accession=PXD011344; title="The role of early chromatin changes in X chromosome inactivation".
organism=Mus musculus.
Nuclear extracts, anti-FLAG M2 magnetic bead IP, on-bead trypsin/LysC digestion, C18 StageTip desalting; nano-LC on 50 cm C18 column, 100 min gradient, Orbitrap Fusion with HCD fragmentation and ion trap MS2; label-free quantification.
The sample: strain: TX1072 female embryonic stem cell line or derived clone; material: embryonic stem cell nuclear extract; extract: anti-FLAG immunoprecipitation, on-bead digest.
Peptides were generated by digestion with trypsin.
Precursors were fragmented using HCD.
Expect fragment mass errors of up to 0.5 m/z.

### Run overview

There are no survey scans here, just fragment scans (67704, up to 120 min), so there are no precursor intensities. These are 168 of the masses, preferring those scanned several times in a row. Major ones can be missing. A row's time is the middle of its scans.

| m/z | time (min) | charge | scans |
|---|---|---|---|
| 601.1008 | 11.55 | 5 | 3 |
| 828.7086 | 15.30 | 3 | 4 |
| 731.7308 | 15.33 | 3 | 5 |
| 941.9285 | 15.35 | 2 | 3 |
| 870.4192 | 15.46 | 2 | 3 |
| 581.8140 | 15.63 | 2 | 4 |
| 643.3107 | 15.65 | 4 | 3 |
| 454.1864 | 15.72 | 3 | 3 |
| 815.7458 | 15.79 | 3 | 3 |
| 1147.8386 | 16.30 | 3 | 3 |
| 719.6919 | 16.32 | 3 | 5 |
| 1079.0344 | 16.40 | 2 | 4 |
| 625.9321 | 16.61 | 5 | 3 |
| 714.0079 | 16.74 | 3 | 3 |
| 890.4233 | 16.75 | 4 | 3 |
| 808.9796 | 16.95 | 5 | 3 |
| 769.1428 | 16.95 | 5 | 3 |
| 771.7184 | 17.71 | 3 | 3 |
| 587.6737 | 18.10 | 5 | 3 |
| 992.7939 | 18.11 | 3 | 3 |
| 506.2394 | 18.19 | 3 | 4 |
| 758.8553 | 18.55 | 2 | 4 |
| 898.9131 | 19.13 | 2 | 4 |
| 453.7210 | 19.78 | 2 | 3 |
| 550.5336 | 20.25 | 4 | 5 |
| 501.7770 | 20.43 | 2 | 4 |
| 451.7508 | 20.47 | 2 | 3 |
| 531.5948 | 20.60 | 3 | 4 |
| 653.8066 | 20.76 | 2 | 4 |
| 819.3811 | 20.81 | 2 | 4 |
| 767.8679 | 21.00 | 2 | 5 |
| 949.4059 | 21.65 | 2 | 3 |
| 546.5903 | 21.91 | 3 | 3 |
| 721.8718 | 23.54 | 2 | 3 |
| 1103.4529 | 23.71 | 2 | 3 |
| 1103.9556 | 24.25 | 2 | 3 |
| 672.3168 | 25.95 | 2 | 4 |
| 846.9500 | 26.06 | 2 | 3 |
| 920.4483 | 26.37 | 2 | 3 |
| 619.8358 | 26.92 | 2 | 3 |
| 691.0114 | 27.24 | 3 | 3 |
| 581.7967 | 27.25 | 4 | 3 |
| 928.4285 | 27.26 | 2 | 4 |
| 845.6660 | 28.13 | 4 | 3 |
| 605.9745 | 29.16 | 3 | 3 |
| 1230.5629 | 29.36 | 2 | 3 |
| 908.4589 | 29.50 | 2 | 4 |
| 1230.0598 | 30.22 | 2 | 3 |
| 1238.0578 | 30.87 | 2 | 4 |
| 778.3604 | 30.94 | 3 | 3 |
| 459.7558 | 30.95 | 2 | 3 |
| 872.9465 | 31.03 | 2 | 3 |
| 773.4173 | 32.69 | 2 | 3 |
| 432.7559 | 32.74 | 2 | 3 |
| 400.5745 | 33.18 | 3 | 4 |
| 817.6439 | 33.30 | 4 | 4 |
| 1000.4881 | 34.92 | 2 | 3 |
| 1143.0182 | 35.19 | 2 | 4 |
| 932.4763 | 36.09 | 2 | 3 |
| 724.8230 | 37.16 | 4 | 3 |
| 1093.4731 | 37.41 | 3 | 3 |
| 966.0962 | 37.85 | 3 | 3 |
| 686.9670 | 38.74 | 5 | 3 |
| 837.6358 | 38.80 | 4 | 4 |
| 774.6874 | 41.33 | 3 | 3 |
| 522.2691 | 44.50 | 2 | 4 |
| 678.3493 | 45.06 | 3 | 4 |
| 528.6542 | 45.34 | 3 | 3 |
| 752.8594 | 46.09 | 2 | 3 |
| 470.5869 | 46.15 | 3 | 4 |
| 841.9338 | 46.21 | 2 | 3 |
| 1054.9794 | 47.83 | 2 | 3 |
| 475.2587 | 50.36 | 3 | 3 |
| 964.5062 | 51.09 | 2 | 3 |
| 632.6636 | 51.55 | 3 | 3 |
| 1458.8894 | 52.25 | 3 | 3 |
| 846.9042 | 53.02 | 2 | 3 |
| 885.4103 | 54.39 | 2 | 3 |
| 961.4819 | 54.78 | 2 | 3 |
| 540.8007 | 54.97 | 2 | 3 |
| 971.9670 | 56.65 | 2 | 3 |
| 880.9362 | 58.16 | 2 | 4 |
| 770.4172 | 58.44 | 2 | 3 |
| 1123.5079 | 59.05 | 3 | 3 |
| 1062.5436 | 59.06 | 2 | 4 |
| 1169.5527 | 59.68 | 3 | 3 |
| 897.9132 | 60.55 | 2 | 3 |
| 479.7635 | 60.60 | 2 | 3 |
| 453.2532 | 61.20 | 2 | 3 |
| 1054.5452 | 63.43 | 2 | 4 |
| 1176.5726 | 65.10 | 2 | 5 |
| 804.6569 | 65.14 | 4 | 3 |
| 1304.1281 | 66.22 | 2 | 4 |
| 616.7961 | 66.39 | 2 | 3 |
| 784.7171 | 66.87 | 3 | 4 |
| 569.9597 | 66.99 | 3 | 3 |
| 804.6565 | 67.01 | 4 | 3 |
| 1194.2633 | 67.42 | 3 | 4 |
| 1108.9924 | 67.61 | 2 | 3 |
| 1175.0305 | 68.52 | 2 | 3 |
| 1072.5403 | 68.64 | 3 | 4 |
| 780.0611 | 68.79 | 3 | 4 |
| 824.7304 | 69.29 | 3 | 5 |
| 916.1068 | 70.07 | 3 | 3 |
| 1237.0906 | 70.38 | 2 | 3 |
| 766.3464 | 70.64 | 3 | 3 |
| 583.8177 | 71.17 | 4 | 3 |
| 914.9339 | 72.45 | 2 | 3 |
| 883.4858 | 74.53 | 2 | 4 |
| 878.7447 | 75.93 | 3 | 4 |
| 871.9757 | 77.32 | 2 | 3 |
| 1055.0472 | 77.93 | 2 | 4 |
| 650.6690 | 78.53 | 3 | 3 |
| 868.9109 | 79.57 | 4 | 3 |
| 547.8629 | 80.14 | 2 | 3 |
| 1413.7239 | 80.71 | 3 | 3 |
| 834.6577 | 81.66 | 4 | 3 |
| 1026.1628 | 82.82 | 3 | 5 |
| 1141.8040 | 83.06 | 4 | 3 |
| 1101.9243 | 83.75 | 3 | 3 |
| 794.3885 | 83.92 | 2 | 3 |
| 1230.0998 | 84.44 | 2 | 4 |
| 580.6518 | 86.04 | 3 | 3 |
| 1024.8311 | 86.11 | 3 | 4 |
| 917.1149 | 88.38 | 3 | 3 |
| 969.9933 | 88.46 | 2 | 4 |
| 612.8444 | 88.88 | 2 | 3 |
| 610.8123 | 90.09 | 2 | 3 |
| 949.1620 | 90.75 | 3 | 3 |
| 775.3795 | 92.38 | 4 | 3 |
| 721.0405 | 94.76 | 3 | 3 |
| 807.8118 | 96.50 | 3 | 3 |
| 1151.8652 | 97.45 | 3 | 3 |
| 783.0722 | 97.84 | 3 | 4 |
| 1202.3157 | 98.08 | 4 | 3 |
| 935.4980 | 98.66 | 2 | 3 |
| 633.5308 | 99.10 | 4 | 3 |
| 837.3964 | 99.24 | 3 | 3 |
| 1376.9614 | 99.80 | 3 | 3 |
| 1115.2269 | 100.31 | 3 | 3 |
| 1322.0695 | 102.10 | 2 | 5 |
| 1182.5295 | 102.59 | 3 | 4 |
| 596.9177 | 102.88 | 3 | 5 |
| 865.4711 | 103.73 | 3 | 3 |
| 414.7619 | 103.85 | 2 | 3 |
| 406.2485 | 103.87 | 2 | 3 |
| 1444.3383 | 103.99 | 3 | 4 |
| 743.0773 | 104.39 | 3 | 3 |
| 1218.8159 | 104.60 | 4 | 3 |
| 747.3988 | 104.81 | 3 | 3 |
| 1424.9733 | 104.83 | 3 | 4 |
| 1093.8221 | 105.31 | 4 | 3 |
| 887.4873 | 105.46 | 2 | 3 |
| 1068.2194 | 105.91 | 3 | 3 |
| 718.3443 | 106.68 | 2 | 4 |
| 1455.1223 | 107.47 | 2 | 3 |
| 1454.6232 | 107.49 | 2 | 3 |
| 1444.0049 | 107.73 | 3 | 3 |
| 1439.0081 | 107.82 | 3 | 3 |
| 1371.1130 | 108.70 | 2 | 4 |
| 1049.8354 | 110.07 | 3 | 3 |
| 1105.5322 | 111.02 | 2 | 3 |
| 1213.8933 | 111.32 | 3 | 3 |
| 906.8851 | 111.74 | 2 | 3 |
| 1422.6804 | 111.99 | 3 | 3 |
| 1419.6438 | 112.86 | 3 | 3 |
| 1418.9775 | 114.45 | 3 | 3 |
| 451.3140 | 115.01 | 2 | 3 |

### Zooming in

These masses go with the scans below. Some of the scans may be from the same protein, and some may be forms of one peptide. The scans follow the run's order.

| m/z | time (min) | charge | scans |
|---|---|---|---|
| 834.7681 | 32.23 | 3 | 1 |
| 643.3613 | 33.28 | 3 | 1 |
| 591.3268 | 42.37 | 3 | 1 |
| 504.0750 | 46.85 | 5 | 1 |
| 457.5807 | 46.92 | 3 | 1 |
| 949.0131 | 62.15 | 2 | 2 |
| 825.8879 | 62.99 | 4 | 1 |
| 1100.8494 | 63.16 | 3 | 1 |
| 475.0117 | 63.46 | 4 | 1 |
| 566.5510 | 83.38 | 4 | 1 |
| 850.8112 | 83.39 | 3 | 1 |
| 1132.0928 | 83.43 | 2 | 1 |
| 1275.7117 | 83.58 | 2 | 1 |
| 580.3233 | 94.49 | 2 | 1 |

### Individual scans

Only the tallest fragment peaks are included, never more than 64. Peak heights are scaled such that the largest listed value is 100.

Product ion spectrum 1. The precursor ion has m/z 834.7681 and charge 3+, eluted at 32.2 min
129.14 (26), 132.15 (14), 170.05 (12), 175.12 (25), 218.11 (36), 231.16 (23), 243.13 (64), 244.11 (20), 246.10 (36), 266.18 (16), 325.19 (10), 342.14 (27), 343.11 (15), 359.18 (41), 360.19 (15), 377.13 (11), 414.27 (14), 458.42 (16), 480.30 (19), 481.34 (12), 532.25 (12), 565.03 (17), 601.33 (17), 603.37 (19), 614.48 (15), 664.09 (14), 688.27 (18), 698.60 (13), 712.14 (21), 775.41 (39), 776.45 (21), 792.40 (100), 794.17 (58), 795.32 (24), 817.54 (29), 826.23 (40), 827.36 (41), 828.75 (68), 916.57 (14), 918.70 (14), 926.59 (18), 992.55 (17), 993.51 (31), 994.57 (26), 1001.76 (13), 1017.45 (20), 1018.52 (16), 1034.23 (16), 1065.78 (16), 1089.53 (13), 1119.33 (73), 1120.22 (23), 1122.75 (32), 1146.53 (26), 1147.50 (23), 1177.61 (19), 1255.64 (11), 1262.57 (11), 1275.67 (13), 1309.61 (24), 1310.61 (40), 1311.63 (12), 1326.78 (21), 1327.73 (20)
Marked peaks: y1 +R (175.12), y4 +TQQ (532.25), y5 +A (603.37), y7 +SH (827.36), y8 +V (926.59), y9 +Y (1089.53), y11 +VS (1275.67), y12++ +V (688.27), y14++ +PD (794.17), y18++ (1034.23), y20++ +GI (1119.33), y21+++ +H (792.40), b2 +KH (266.18), b8 (916.57), b10++ +PD (565.03), b11++ +V (614.48), b12 +V (1326.78), b12++ (664.09), b13-H2O++ (698.60), y7++ or y3-NH3 (414.27), precursor-H2O+++ (828.75), b12 isotope (1327.73)
Call: KHGITELHPDVVSYVSHATQQR
Confidence: 0.99

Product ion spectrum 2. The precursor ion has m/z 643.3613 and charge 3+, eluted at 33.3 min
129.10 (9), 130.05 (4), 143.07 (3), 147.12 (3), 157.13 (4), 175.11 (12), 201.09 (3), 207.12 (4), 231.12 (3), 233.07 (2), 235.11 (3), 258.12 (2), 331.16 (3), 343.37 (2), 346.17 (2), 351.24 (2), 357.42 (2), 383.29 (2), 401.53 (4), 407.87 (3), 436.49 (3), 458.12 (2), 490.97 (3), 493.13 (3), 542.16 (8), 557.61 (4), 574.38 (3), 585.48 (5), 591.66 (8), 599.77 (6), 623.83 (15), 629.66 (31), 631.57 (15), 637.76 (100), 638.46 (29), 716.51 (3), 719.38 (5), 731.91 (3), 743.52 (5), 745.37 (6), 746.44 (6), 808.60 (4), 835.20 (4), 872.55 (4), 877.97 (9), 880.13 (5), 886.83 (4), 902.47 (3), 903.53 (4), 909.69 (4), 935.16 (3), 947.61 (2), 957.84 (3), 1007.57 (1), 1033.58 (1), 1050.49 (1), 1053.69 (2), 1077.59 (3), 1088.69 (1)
Marked peaks: y1 +R (175.11), y6 (716.51), y7 +R (872.55), y13++ (808.60), y15+++ +GV (591.66), a1 (129.10), precursor-H2O+++ (637.76)
Call: RGVSREEIEREVSILR
Confidence: 0.99

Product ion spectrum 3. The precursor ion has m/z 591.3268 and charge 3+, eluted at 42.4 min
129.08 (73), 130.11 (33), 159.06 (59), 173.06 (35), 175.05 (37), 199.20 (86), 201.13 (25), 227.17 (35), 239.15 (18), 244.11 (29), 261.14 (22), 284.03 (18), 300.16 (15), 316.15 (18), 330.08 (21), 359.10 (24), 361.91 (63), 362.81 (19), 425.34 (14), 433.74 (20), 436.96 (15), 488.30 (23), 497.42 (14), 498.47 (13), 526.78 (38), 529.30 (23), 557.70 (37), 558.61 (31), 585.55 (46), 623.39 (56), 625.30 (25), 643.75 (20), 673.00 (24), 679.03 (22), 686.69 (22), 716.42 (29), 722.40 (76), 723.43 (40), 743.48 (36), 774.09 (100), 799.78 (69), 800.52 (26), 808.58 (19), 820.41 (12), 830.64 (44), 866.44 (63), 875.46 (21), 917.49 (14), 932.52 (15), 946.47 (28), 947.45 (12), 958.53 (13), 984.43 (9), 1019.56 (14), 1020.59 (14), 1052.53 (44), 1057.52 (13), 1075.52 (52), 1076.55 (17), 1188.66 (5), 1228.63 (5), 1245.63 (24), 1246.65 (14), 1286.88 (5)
Compared with scan 2, the neutral mass is about 156.10 Da lighter. Recurring here: that scan's y1, y6 and y13++.
Marked peaks: y1 +R (175.05), y4 +SIL (488.30), y6 +EV (716.42), y7++ +R (436.96), y9++ +IE (557.70), y13++ (808.58), b3 +GVS (244.11), b5 +RE (529.30), b14++ (799.78), a2 (129.08), b12++ or y11++ (686.69), precursor-H2O+++ (585.55)
Call: GVSREEIEREVSILR
Confidence: 0.99

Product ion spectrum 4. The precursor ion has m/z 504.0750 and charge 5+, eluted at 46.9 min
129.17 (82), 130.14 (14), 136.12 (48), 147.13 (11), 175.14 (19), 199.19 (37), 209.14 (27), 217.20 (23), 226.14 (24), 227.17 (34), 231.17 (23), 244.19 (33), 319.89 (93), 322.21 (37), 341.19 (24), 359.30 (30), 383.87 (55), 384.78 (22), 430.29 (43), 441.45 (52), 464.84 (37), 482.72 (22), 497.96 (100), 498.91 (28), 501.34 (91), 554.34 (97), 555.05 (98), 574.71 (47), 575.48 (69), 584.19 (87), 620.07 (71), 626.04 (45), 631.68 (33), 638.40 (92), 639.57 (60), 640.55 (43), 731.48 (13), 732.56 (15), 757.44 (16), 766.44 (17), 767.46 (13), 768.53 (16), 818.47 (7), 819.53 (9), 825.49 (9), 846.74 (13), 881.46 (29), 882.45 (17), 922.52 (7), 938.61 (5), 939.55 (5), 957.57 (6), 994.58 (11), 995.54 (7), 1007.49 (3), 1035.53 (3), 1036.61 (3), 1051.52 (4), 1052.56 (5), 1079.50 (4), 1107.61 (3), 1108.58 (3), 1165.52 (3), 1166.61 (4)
Marked peaks: y1 +R (175.14), y3 +SP (359.30), y4 +A (430.29), y5 +A (501.34), y6 +H (638.40), y6++ (319.89), y7 +K (766.44), y7++ (383.87), y8 +D (881.46), y8++ (441.45), y9 +L (994.58), y9++ (497.96), y10 +L (1107.61), y10++ (554.34), y11++ +M (620.07), y15++ (846.74), y19+++ (732.56), y20++ +H (1166.61), b3 +IAH (322.21), b5 +FD (584.19), b7 +LK (825.49), b8 +P (922.52), b9 +E (1051.52), b10 +N (1165.52), b14++ (818.47), b19++ (1079.50), y3-H2O (341.19), y8 isotope (882.45), y9 isotope (995.54)
Call: IAHFDLKPENIMLLDKHAASPR
Confidence: 0.99

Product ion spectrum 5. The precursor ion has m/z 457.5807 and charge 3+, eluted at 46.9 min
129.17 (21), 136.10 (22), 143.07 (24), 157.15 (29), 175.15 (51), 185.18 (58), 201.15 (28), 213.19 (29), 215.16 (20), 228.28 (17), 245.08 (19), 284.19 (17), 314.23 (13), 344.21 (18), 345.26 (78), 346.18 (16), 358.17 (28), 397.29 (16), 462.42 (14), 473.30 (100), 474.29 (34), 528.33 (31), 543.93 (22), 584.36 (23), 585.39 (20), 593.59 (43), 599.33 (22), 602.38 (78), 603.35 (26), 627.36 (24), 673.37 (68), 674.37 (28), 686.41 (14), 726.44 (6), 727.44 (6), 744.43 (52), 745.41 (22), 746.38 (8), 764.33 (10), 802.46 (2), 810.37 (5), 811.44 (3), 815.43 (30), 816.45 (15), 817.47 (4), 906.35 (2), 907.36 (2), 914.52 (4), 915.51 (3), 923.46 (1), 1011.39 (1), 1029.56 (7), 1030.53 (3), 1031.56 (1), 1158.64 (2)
Marked peaks: y1 +R (175.15), y3 +GL (345.26), y4 +Q (473.30), y5 +E (602.38), y6 +A (673.37), y7 +A (744.43), y8 +A (815.43), y9 +V (914.52), y10 +D (1029.56), y11 +E (1158.64), b2 +VL (213.19), b6 (627.36), y1-H2O (157.15), y5-H2O (584.36), y7-H2O (726.44), y7-NH3 (727.44), a2 (185.18), a5 (528.33), a3 or b6++ (314.23), y4 isotope (474.29), y5 isotope (603.35), y6 isotope (674.37), y7 isotope (745.41), y8 isotope (816.45), y9 isotope (915.51), y10 isotope (1030.53)
Call: VLEDVAAAEQGLR
Confidence: 0.99

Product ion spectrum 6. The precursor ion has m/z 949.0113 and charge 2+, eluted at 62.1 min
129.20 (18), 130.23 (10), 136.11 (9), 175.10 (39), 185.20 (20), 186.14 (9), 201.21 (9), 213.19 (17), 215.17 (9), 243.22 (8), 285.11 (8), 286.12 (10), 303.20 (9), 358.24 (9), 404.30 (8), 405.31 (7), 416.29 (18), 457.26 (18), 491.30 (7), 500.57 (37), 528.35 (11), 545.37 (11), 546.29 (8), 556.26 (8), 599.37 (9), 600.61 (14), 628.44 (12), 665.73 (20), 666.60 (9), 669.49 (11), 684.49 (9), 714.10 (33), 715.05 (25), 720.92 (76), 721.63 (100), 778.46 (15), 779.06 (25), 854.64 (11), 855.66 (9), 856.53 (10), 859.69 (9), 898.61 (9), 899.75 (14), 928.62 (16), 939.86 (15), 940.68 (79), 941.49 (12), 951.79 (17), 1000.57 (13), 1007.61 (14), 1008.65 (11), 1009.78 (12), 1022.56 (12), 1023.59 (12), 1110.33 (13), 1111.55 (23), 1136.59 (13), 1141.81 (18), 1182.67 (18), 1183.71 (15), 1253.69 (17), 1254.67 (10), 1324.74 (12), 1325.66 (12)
Marked peaks: y1 +R (175.10), y2 +Q (303.20), y3 +L (416.29), y4 +E (545.37), y8++ (500.57), y10++ +AE (600.61), y13++ +VAA (720.92), y14++ +D (778.46), y16++ +LE (899.75), b2 +VL (213.19), b4 +ED (457.26), b5 +V (556.26), b9 (898.61), y2-H2O (285.11), y2-NH3 (286.12), y5-NH3 (684.49), y8-H2O++ (491.30), y9-NH3 (1111.55), y10-NH3 (1182.67), y11-NH3 (1253.69), a2 (185.20), a6 (599.37), a5 or y4-NH3 (528.35), y12-NH3 or a13 (1324.74), precursor-H2O++ (939.86), y10-NH3 isotope (1183.71), y11-NH3 isotope (1254.67)
Call: VLEDVAAAEQGLRELQR
Confidence: 0.99

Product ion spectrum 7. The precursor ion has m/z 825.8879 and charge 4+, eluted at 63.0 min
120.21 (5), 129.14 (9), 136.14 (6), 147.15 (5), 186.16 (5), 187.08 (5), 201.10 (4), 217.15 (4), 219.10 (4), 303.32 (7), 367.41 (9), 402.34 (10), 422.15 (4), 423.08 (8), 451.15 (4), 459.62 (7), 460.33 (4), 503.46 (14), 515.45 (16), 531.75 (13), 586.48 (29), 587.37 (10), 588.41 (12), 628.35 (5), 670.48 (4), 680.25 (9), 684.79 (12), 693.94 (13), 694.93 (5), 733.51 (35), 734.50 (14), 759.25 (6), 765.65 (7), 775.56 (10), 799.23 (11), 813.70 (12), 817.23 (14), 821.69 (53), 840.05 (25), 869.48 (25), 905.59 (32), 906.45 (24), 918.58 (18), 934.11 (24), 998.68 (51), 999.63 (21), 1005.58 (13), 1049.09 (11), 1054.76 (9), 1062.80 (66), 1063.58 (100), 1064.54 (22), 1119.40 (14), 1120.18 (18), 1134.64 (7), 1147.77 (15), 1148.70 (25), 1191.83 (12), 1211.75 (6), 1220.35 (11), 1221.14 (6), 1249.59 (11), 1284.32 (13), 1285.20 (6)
Marked peaks: y1 +K (147.15), y2 +R (303.32), y3 +V (402.34), y4 +I (515.45), y5 +A (586.48), y6 +F (733.51), y6++ (367.41), y8 +GQ (918.58), y9 +S (1005.58), y9++ (503.46), y10 +G (1062.80), y11++ +L (588.41), b16++ (998.68), b17++ +E (1063.58), b18++ +L (1120.18), b19++ +G (1148.70), y1-H2O (129.14), b21-H2O++ (1211.75), b14++ or b23+++ (905.59), precursor-H2O++++ (821.69), immonium F (120.21), immonium Y (136.14), y5 isotope (587.37), y6 isotope (734.50)
Call: [Carbamyl]-STFRQEDVEDHYEMGEELGSGQFAIVRK
Confidence: 0.70

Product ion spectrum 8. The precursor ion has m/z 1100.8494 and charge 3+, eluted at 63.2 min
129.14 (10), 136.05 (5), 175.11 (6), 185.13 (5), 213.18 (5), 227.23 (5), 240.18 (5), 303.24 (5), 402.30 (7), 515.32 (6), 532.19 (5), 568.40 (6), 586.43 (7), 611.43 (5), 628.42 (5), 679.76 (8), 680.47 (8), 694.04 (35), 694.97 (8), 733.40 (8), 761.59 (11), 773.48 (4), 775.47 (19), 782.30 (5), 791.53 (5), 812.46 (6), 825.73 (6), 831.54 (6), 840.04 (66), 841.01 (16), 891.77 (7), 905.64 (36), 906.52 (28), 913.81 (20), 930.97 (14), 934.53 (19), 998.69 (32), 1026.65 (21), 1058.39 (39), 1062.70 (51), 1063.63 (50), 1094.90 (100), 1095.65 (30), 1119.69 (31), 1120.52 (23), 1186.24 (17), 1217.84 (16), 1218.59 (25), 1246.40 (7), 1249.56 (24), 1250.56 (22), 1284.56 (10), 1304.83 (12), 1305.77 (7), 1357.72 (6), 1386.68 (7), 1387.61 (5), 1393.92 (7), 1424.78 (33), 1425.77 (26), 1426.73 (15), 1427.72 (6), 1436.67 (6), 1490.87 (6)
Marked peaks: none
Call: unknown

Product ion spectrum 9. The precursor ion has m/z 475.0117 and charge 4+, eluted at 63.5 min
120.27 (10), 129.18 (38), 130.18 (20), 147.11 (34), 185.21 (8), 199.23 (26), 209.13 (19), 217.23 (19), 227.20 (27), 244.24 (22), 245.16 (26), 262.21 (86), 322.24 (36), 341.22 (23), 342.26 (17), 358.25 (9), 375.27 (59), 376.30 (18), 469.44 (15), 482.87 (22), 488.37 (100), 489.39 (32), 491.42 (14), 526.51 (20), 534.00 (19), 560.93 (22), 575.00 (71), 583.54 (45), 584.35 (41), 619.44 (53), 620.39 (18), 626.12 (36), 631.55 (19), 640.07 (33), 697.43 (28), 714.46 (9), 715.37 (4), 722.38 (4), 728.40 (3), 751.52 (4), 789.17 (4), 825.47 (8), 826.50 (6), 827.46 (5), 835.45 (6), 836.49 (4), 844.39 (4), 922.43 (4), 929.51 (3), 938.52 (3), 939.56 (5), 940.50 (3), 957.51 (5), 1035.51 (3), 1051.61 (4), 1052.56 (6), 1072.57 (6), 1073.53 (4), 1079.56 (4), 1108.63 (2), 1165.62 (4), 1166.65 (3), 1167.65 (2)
Compared with scan 4, the neutral mass is about 619.32 Da lighter. The peaks in common include that scan's b3, b7, b8, b9 and b10. Shifted by that mass: that scan's y7 to 147.11 (y1 here), y8 to 262.21 (y2 here), y9 to 375.27 (y3 here), y10 to 488.37 (y4 here).
Marked peaks: y1 +K (147.11), y2 +D (262.21), y3 +L (375.27), y4 +L (488.37), y5 +M (619.44), y9 (1072.57), b2 +IA (185.21), b3 +H (322.24), b4 +F (469.44), b6 +DL (697.43), b7 +K (825.47), b8 +P (922.43), b9 +E (1051.61), b9++ (526.51), b10 +N (1165.62), b10++ (583.54), b11++ +I (640.07), y1-H2O (129.18), y2-H2O (244.24), y2-NH3 (245.16), y3-NH3 (358.25), y6-H2O (714.46), y8-H2O (957.51), immonium F (120.27), y3 isotope (376.30), y4 isotope (489.39), y5 isotope (620.39), y6-H2O isotope (715.37), y9 isotope (1073.53), b10 isotope (1166.65)
Call: IAHFDLKPENIMLLDK
Confidence: 0.99

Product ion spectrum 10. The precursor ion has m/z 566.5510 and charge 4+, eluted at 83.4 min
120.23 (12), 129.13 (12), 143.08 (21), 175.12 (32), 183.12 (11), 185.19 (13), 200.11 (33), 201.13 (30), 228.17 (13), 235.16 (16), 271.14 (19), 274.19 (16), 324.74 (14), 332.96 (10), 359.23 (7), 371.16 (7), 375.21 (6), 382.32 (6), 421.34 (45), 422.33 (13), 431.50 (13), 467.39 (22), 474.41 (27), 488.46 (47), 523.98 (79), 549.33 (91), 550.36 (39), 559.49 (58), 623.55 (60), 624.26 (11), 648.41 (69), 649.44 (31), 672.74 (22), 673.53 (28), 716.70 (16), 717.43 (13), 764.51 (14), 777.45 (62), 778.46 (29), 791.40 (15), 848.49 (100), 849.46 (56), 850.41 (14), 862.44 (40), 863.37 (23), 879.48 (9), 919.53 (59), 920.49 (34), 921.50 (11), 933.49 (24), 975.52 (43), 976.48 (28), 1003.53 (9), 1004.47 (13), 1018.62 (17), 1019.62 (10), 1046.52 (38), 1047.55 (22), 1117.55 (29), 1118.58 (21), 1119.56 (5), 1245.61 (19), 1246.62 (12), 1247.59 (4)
Marked peaks: y1 +R (175.12), y2 +V (274.19), y3 +F (421.34), y4 +Q (549.33), y5 +V (648.41), y5++ (324.74), y6 +E (777.45), y7 +A (848.49), y8 +A (919.53), y9 +V (1018.62), y19+++ (717.43), b6 (791.40), b7 +A (862.44), b8 +L (975.52), b8++ (488.46), b9 +A (1046.52), b9++ (523.98), b10 +A (1117.55), b10++ (559.49), b11 +Q (1245.61), b11++ (623.55), b12++ +V (672.74), immonium F (120.23), y3 isotope (422.33), y4 isotope (550.36), y5 isotope (649.44), y6 isotope (778.46), y7 isotope (849.46), b7 isotope (863.37), y8 isotope (920.49), b8 isotope (976.48), y9 isotope (1019.62), b9 isotope (1047.55), b10 isotope (1118.58), b11 isotope (1246.62)
Call: LENRYDALAAQVAAEVQFVR
Confidence: 0.99

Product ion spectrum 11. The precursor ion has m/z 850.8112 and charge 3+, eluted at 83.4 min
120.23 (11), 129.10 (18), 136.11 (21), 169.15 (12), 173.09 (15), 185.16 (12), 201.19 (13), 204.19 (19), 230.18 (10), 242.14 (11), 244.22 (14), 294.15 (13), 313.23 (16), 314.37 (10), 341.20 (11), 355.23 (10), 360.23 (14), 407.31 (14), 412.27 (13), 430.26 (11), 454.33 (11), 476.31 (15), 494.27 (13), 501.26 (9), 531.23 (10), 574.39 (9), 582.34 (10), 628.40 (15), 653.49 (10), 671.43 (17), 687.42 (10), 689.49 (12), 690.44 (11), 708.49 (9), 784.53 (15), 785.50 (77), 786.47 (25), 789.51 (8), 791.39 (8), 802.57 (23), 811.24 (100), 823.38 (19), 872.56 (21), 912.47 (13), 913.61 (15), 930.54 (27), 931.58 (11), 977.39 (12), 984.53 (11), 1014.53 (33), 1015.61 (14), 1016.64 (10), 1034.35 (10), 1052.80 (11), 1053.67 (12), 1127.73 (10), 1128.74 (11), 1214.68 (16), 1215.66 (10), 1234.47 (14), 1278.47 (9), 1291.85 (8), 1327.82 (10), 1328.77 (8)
Marked peaks: y2 +GK (204.19), y4 +GV (360.23), y5++ +V (230.18), y8 +PTQ (785.50), y9 +Q (913.61), y10 +T (1014.53), y11 +L (1127.73), y12 +S (1214.68), y13 +I (1327.82), y16++ +PPV (811.24), b2 +TA (173.09), b3 +A (244.22), b5 +SV (430.26), b6 +T (531.23), b8 +SA (689.49), b9 +L (802.57), b10 +Q (930.54), b4-H2O (313.23), b5-H2O (412.27), b9-H2O (784.53), b10-H2O (912.47), b8-H2O or y7-NH3 (671.43), y8 isotope (786.47), y10 isotope (1015.61), y12 isotope (1215.66), y13 isotope (1328.77)
Call: TAASVTSALQPPVISLTQPTQVGVGK
Confidence: 0.99

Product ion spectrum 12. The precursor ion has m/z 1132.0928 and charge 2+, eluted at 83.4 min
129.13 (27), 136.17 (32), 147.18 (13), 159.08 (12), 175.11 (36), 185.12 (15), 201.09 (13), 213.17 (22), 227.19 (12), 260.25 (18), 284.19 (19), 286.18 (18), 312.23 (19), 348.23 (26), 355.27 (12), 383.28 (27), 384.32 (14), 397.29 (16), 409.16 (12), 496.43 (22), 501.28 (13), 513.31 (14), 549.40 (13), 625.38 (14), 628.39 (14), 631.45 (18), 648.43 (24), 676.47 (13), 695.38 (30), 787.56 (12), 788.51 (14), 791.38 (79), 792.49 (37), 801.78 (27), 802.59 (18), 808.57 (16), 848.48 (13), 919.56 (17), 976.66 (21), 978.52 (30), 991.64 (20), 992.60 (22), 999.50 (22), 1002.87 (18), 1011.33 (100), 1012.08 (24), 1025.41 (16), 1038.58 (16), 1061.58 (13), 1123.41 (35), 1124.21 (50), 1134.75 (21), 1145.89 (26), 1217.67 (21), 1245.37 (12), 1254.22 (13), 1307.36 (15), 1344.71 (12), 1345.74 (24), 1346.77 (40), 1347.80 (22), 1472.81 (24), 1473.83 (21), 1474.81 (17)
The same neutral mass as scan 10, in a different charge state and at about the same time. The peaks in common include scan 10's b6, y1, y4, y5, y7 and y8.
Marked peaks: y1 +R (175.11), y4 +QFV (549.40), y5 +V (648.43), y7 +AE (848.48), y8 +A (919.56), y11 +AQV (1217.67), y14 +ALA (1472.81), y18++ (1011.33), b4 (513.31), b5 +Y (676.47), b6 +D (791.38), b12 (1344.71), b15++ +AAE (808.57), y5-NH3 (631.45), b4-NH3 (496.43), precursor-H2O++ (1123.41), immonium Y (136.17), b6 isotope (792.49), y14 isotope (1473.83)
Call: LENRYDALAAQVAAEVQFVR
Confidence: 0.99

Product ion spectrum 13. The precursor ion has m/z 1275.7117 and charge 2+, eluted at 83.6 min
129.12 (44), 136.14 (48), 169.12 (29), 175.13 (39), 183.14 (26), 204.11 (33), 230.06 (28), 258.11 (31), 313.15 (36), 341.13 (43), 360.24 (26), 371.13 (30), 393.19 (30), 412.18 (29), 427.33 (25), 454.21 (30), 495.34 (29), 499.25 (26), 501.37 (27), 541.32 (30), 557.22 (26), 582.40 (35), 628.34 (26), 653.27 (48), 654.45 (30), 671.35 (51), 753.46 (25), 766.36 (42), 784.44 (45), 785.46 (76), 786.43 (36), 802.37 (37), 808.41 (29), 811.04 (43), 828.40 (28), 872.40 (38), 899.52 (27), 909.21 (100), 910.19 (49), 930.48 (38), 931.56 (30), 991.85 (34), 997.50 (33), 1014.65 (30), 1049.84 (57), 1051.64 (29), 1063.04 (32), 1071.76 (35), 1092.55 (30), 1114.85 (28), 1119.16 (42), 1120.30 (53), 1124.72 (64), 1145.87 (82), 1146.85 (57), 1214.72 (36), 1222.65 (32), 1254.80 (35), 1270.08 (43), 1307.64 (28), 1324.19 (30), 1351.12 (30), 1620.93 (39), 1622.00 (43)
Same neutral mass as scan 11, at another charge and at about the same time. Shared peaks include that scan's b9, b10, y2, y4, y8, y10, y12 and y16++.
Marked peaks: y2 +GK (204.11), y4 +GV (360.24), y8 (785.46), y10 +TQ (1014.65), y12 +SL (1214.72), y16 (1620.93), y16++ (811.04), b9 (802.37), b10 +Q (930.48), b12 +PP (1124.72), y1-H2O (129.12), y15-H2O++ (753.46), b4-H2O (313.15), b5-H2O (412.18), b8-H2O (671.35), b9-H2O (784.44), y8 isotope (786.43), y16 isotope (1622.00)
Call: TAASVTSALQPPVISLTQPTQVGVGK
Confidence: 0.90

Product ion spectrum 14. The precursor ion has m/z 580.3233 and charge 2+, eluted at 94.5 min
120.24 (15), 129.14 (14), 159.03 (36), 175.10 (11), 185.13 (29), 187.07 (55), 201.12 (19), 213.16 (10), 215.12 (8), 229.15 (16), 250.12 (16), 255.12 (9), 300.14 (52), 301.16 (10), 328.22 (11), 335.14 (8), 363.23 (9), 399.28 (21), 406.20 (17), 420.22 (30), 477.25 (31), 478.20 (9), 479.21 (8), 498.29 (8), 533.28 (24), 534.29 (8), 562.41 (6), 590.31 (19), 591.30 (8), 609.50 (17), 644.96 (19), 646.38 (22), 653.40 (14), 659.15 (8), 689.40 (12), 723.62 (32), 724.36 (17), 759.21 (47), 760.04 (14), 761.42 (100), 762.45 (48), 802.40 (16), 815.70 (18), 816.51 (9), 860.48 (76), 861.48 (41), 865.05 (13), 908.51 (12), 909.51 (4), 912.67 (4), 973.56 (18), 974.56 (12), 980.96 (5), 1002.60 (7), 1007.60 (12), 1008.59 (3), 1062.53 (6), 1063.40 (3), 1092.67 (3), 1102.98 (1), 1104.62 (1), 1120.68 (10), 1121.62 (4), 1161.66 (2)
Marked peaks: y2 +CK (250.12), y3 +I (363.23), y4 +G (420.22), y5 +I (533.28), y6 +I (646.38), y7 +D (761.42), y8 +V (860.48), y9 +L (973.56), b2 +DA (187.07), b3 +L (300.14), b4 +V (399.28), y1-H2O (129.14), a2 (159.03), y5 isotope (534.29), y7 isotope (762.45), y8 isotope (861.48), y9 isotope (974.56)
Call: DALVDIIGICK
Confidence: 0.99

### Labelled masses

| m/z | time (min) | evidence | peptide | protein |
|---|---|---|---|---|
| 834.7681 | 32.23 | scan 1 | KHGITELHPDVVSYVSHATQQR | Taf4 |
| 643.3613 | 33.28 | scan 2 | RGVSREEIEREVSILR | Dapk3 |
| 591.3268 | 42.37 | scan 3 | GVSREEIEREVSILR | Dapk3 |
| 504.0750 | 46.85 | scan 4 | IAHFDLKPENIMLLDKHAASPR | Dapk3 |
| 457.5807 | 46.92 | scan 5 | VLEDVAAAEQGLR | Dapk3 |
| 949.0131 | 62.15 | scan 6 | VLEDVAAAEQGLRELQR | Dapk3 |
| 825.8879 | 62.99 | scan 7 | [Carbamyl]-STFRQEDVEDHYEMGEELGSGQFAIVRK (uncertain) | Dapk3, if the peptide is right |
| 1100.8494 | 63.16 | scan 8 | not assigned | - |
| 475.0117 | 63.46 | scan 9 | IAHFDLKPENIMLLDK | Dapk3 (or a close relative) |
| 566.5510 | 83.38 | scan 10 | LENRYDALAAQVAAEVQFVR | Dapk3 |
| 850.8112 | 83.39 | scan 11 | TAASVTSALQPPVISLTQPTQVGVGK | Taf4 |
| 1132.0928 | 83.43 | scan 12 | LENRYDALAAQVAAEVQFVR | Dapk3 |
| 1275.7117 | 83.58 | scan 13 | TAASVTSALQPPVISLTQPTQVGVGK | Taf4 |
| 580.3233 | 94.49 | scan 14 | DALVDIIGICK | Rpa1 |

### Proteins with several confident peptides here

- Scans 1, 11 and 13: 2 peptides of TATA-box binding protein associated factor 4 (Taf4, E9QAP7). These scans cover residues 666-691 and 845-866 of its 1042 residues.
- Scans 2, 3, 4, 5, 6, 9, 10 and 12: 7 peptides of Death-associated protein kinase 3 (Dapk3, O54784). These scans cover residues 54-69, 135-156, 323-339 and 411-430 of its 448 residues. 1 of the peptides could also come from a close relative. Scan 7 may belong here too.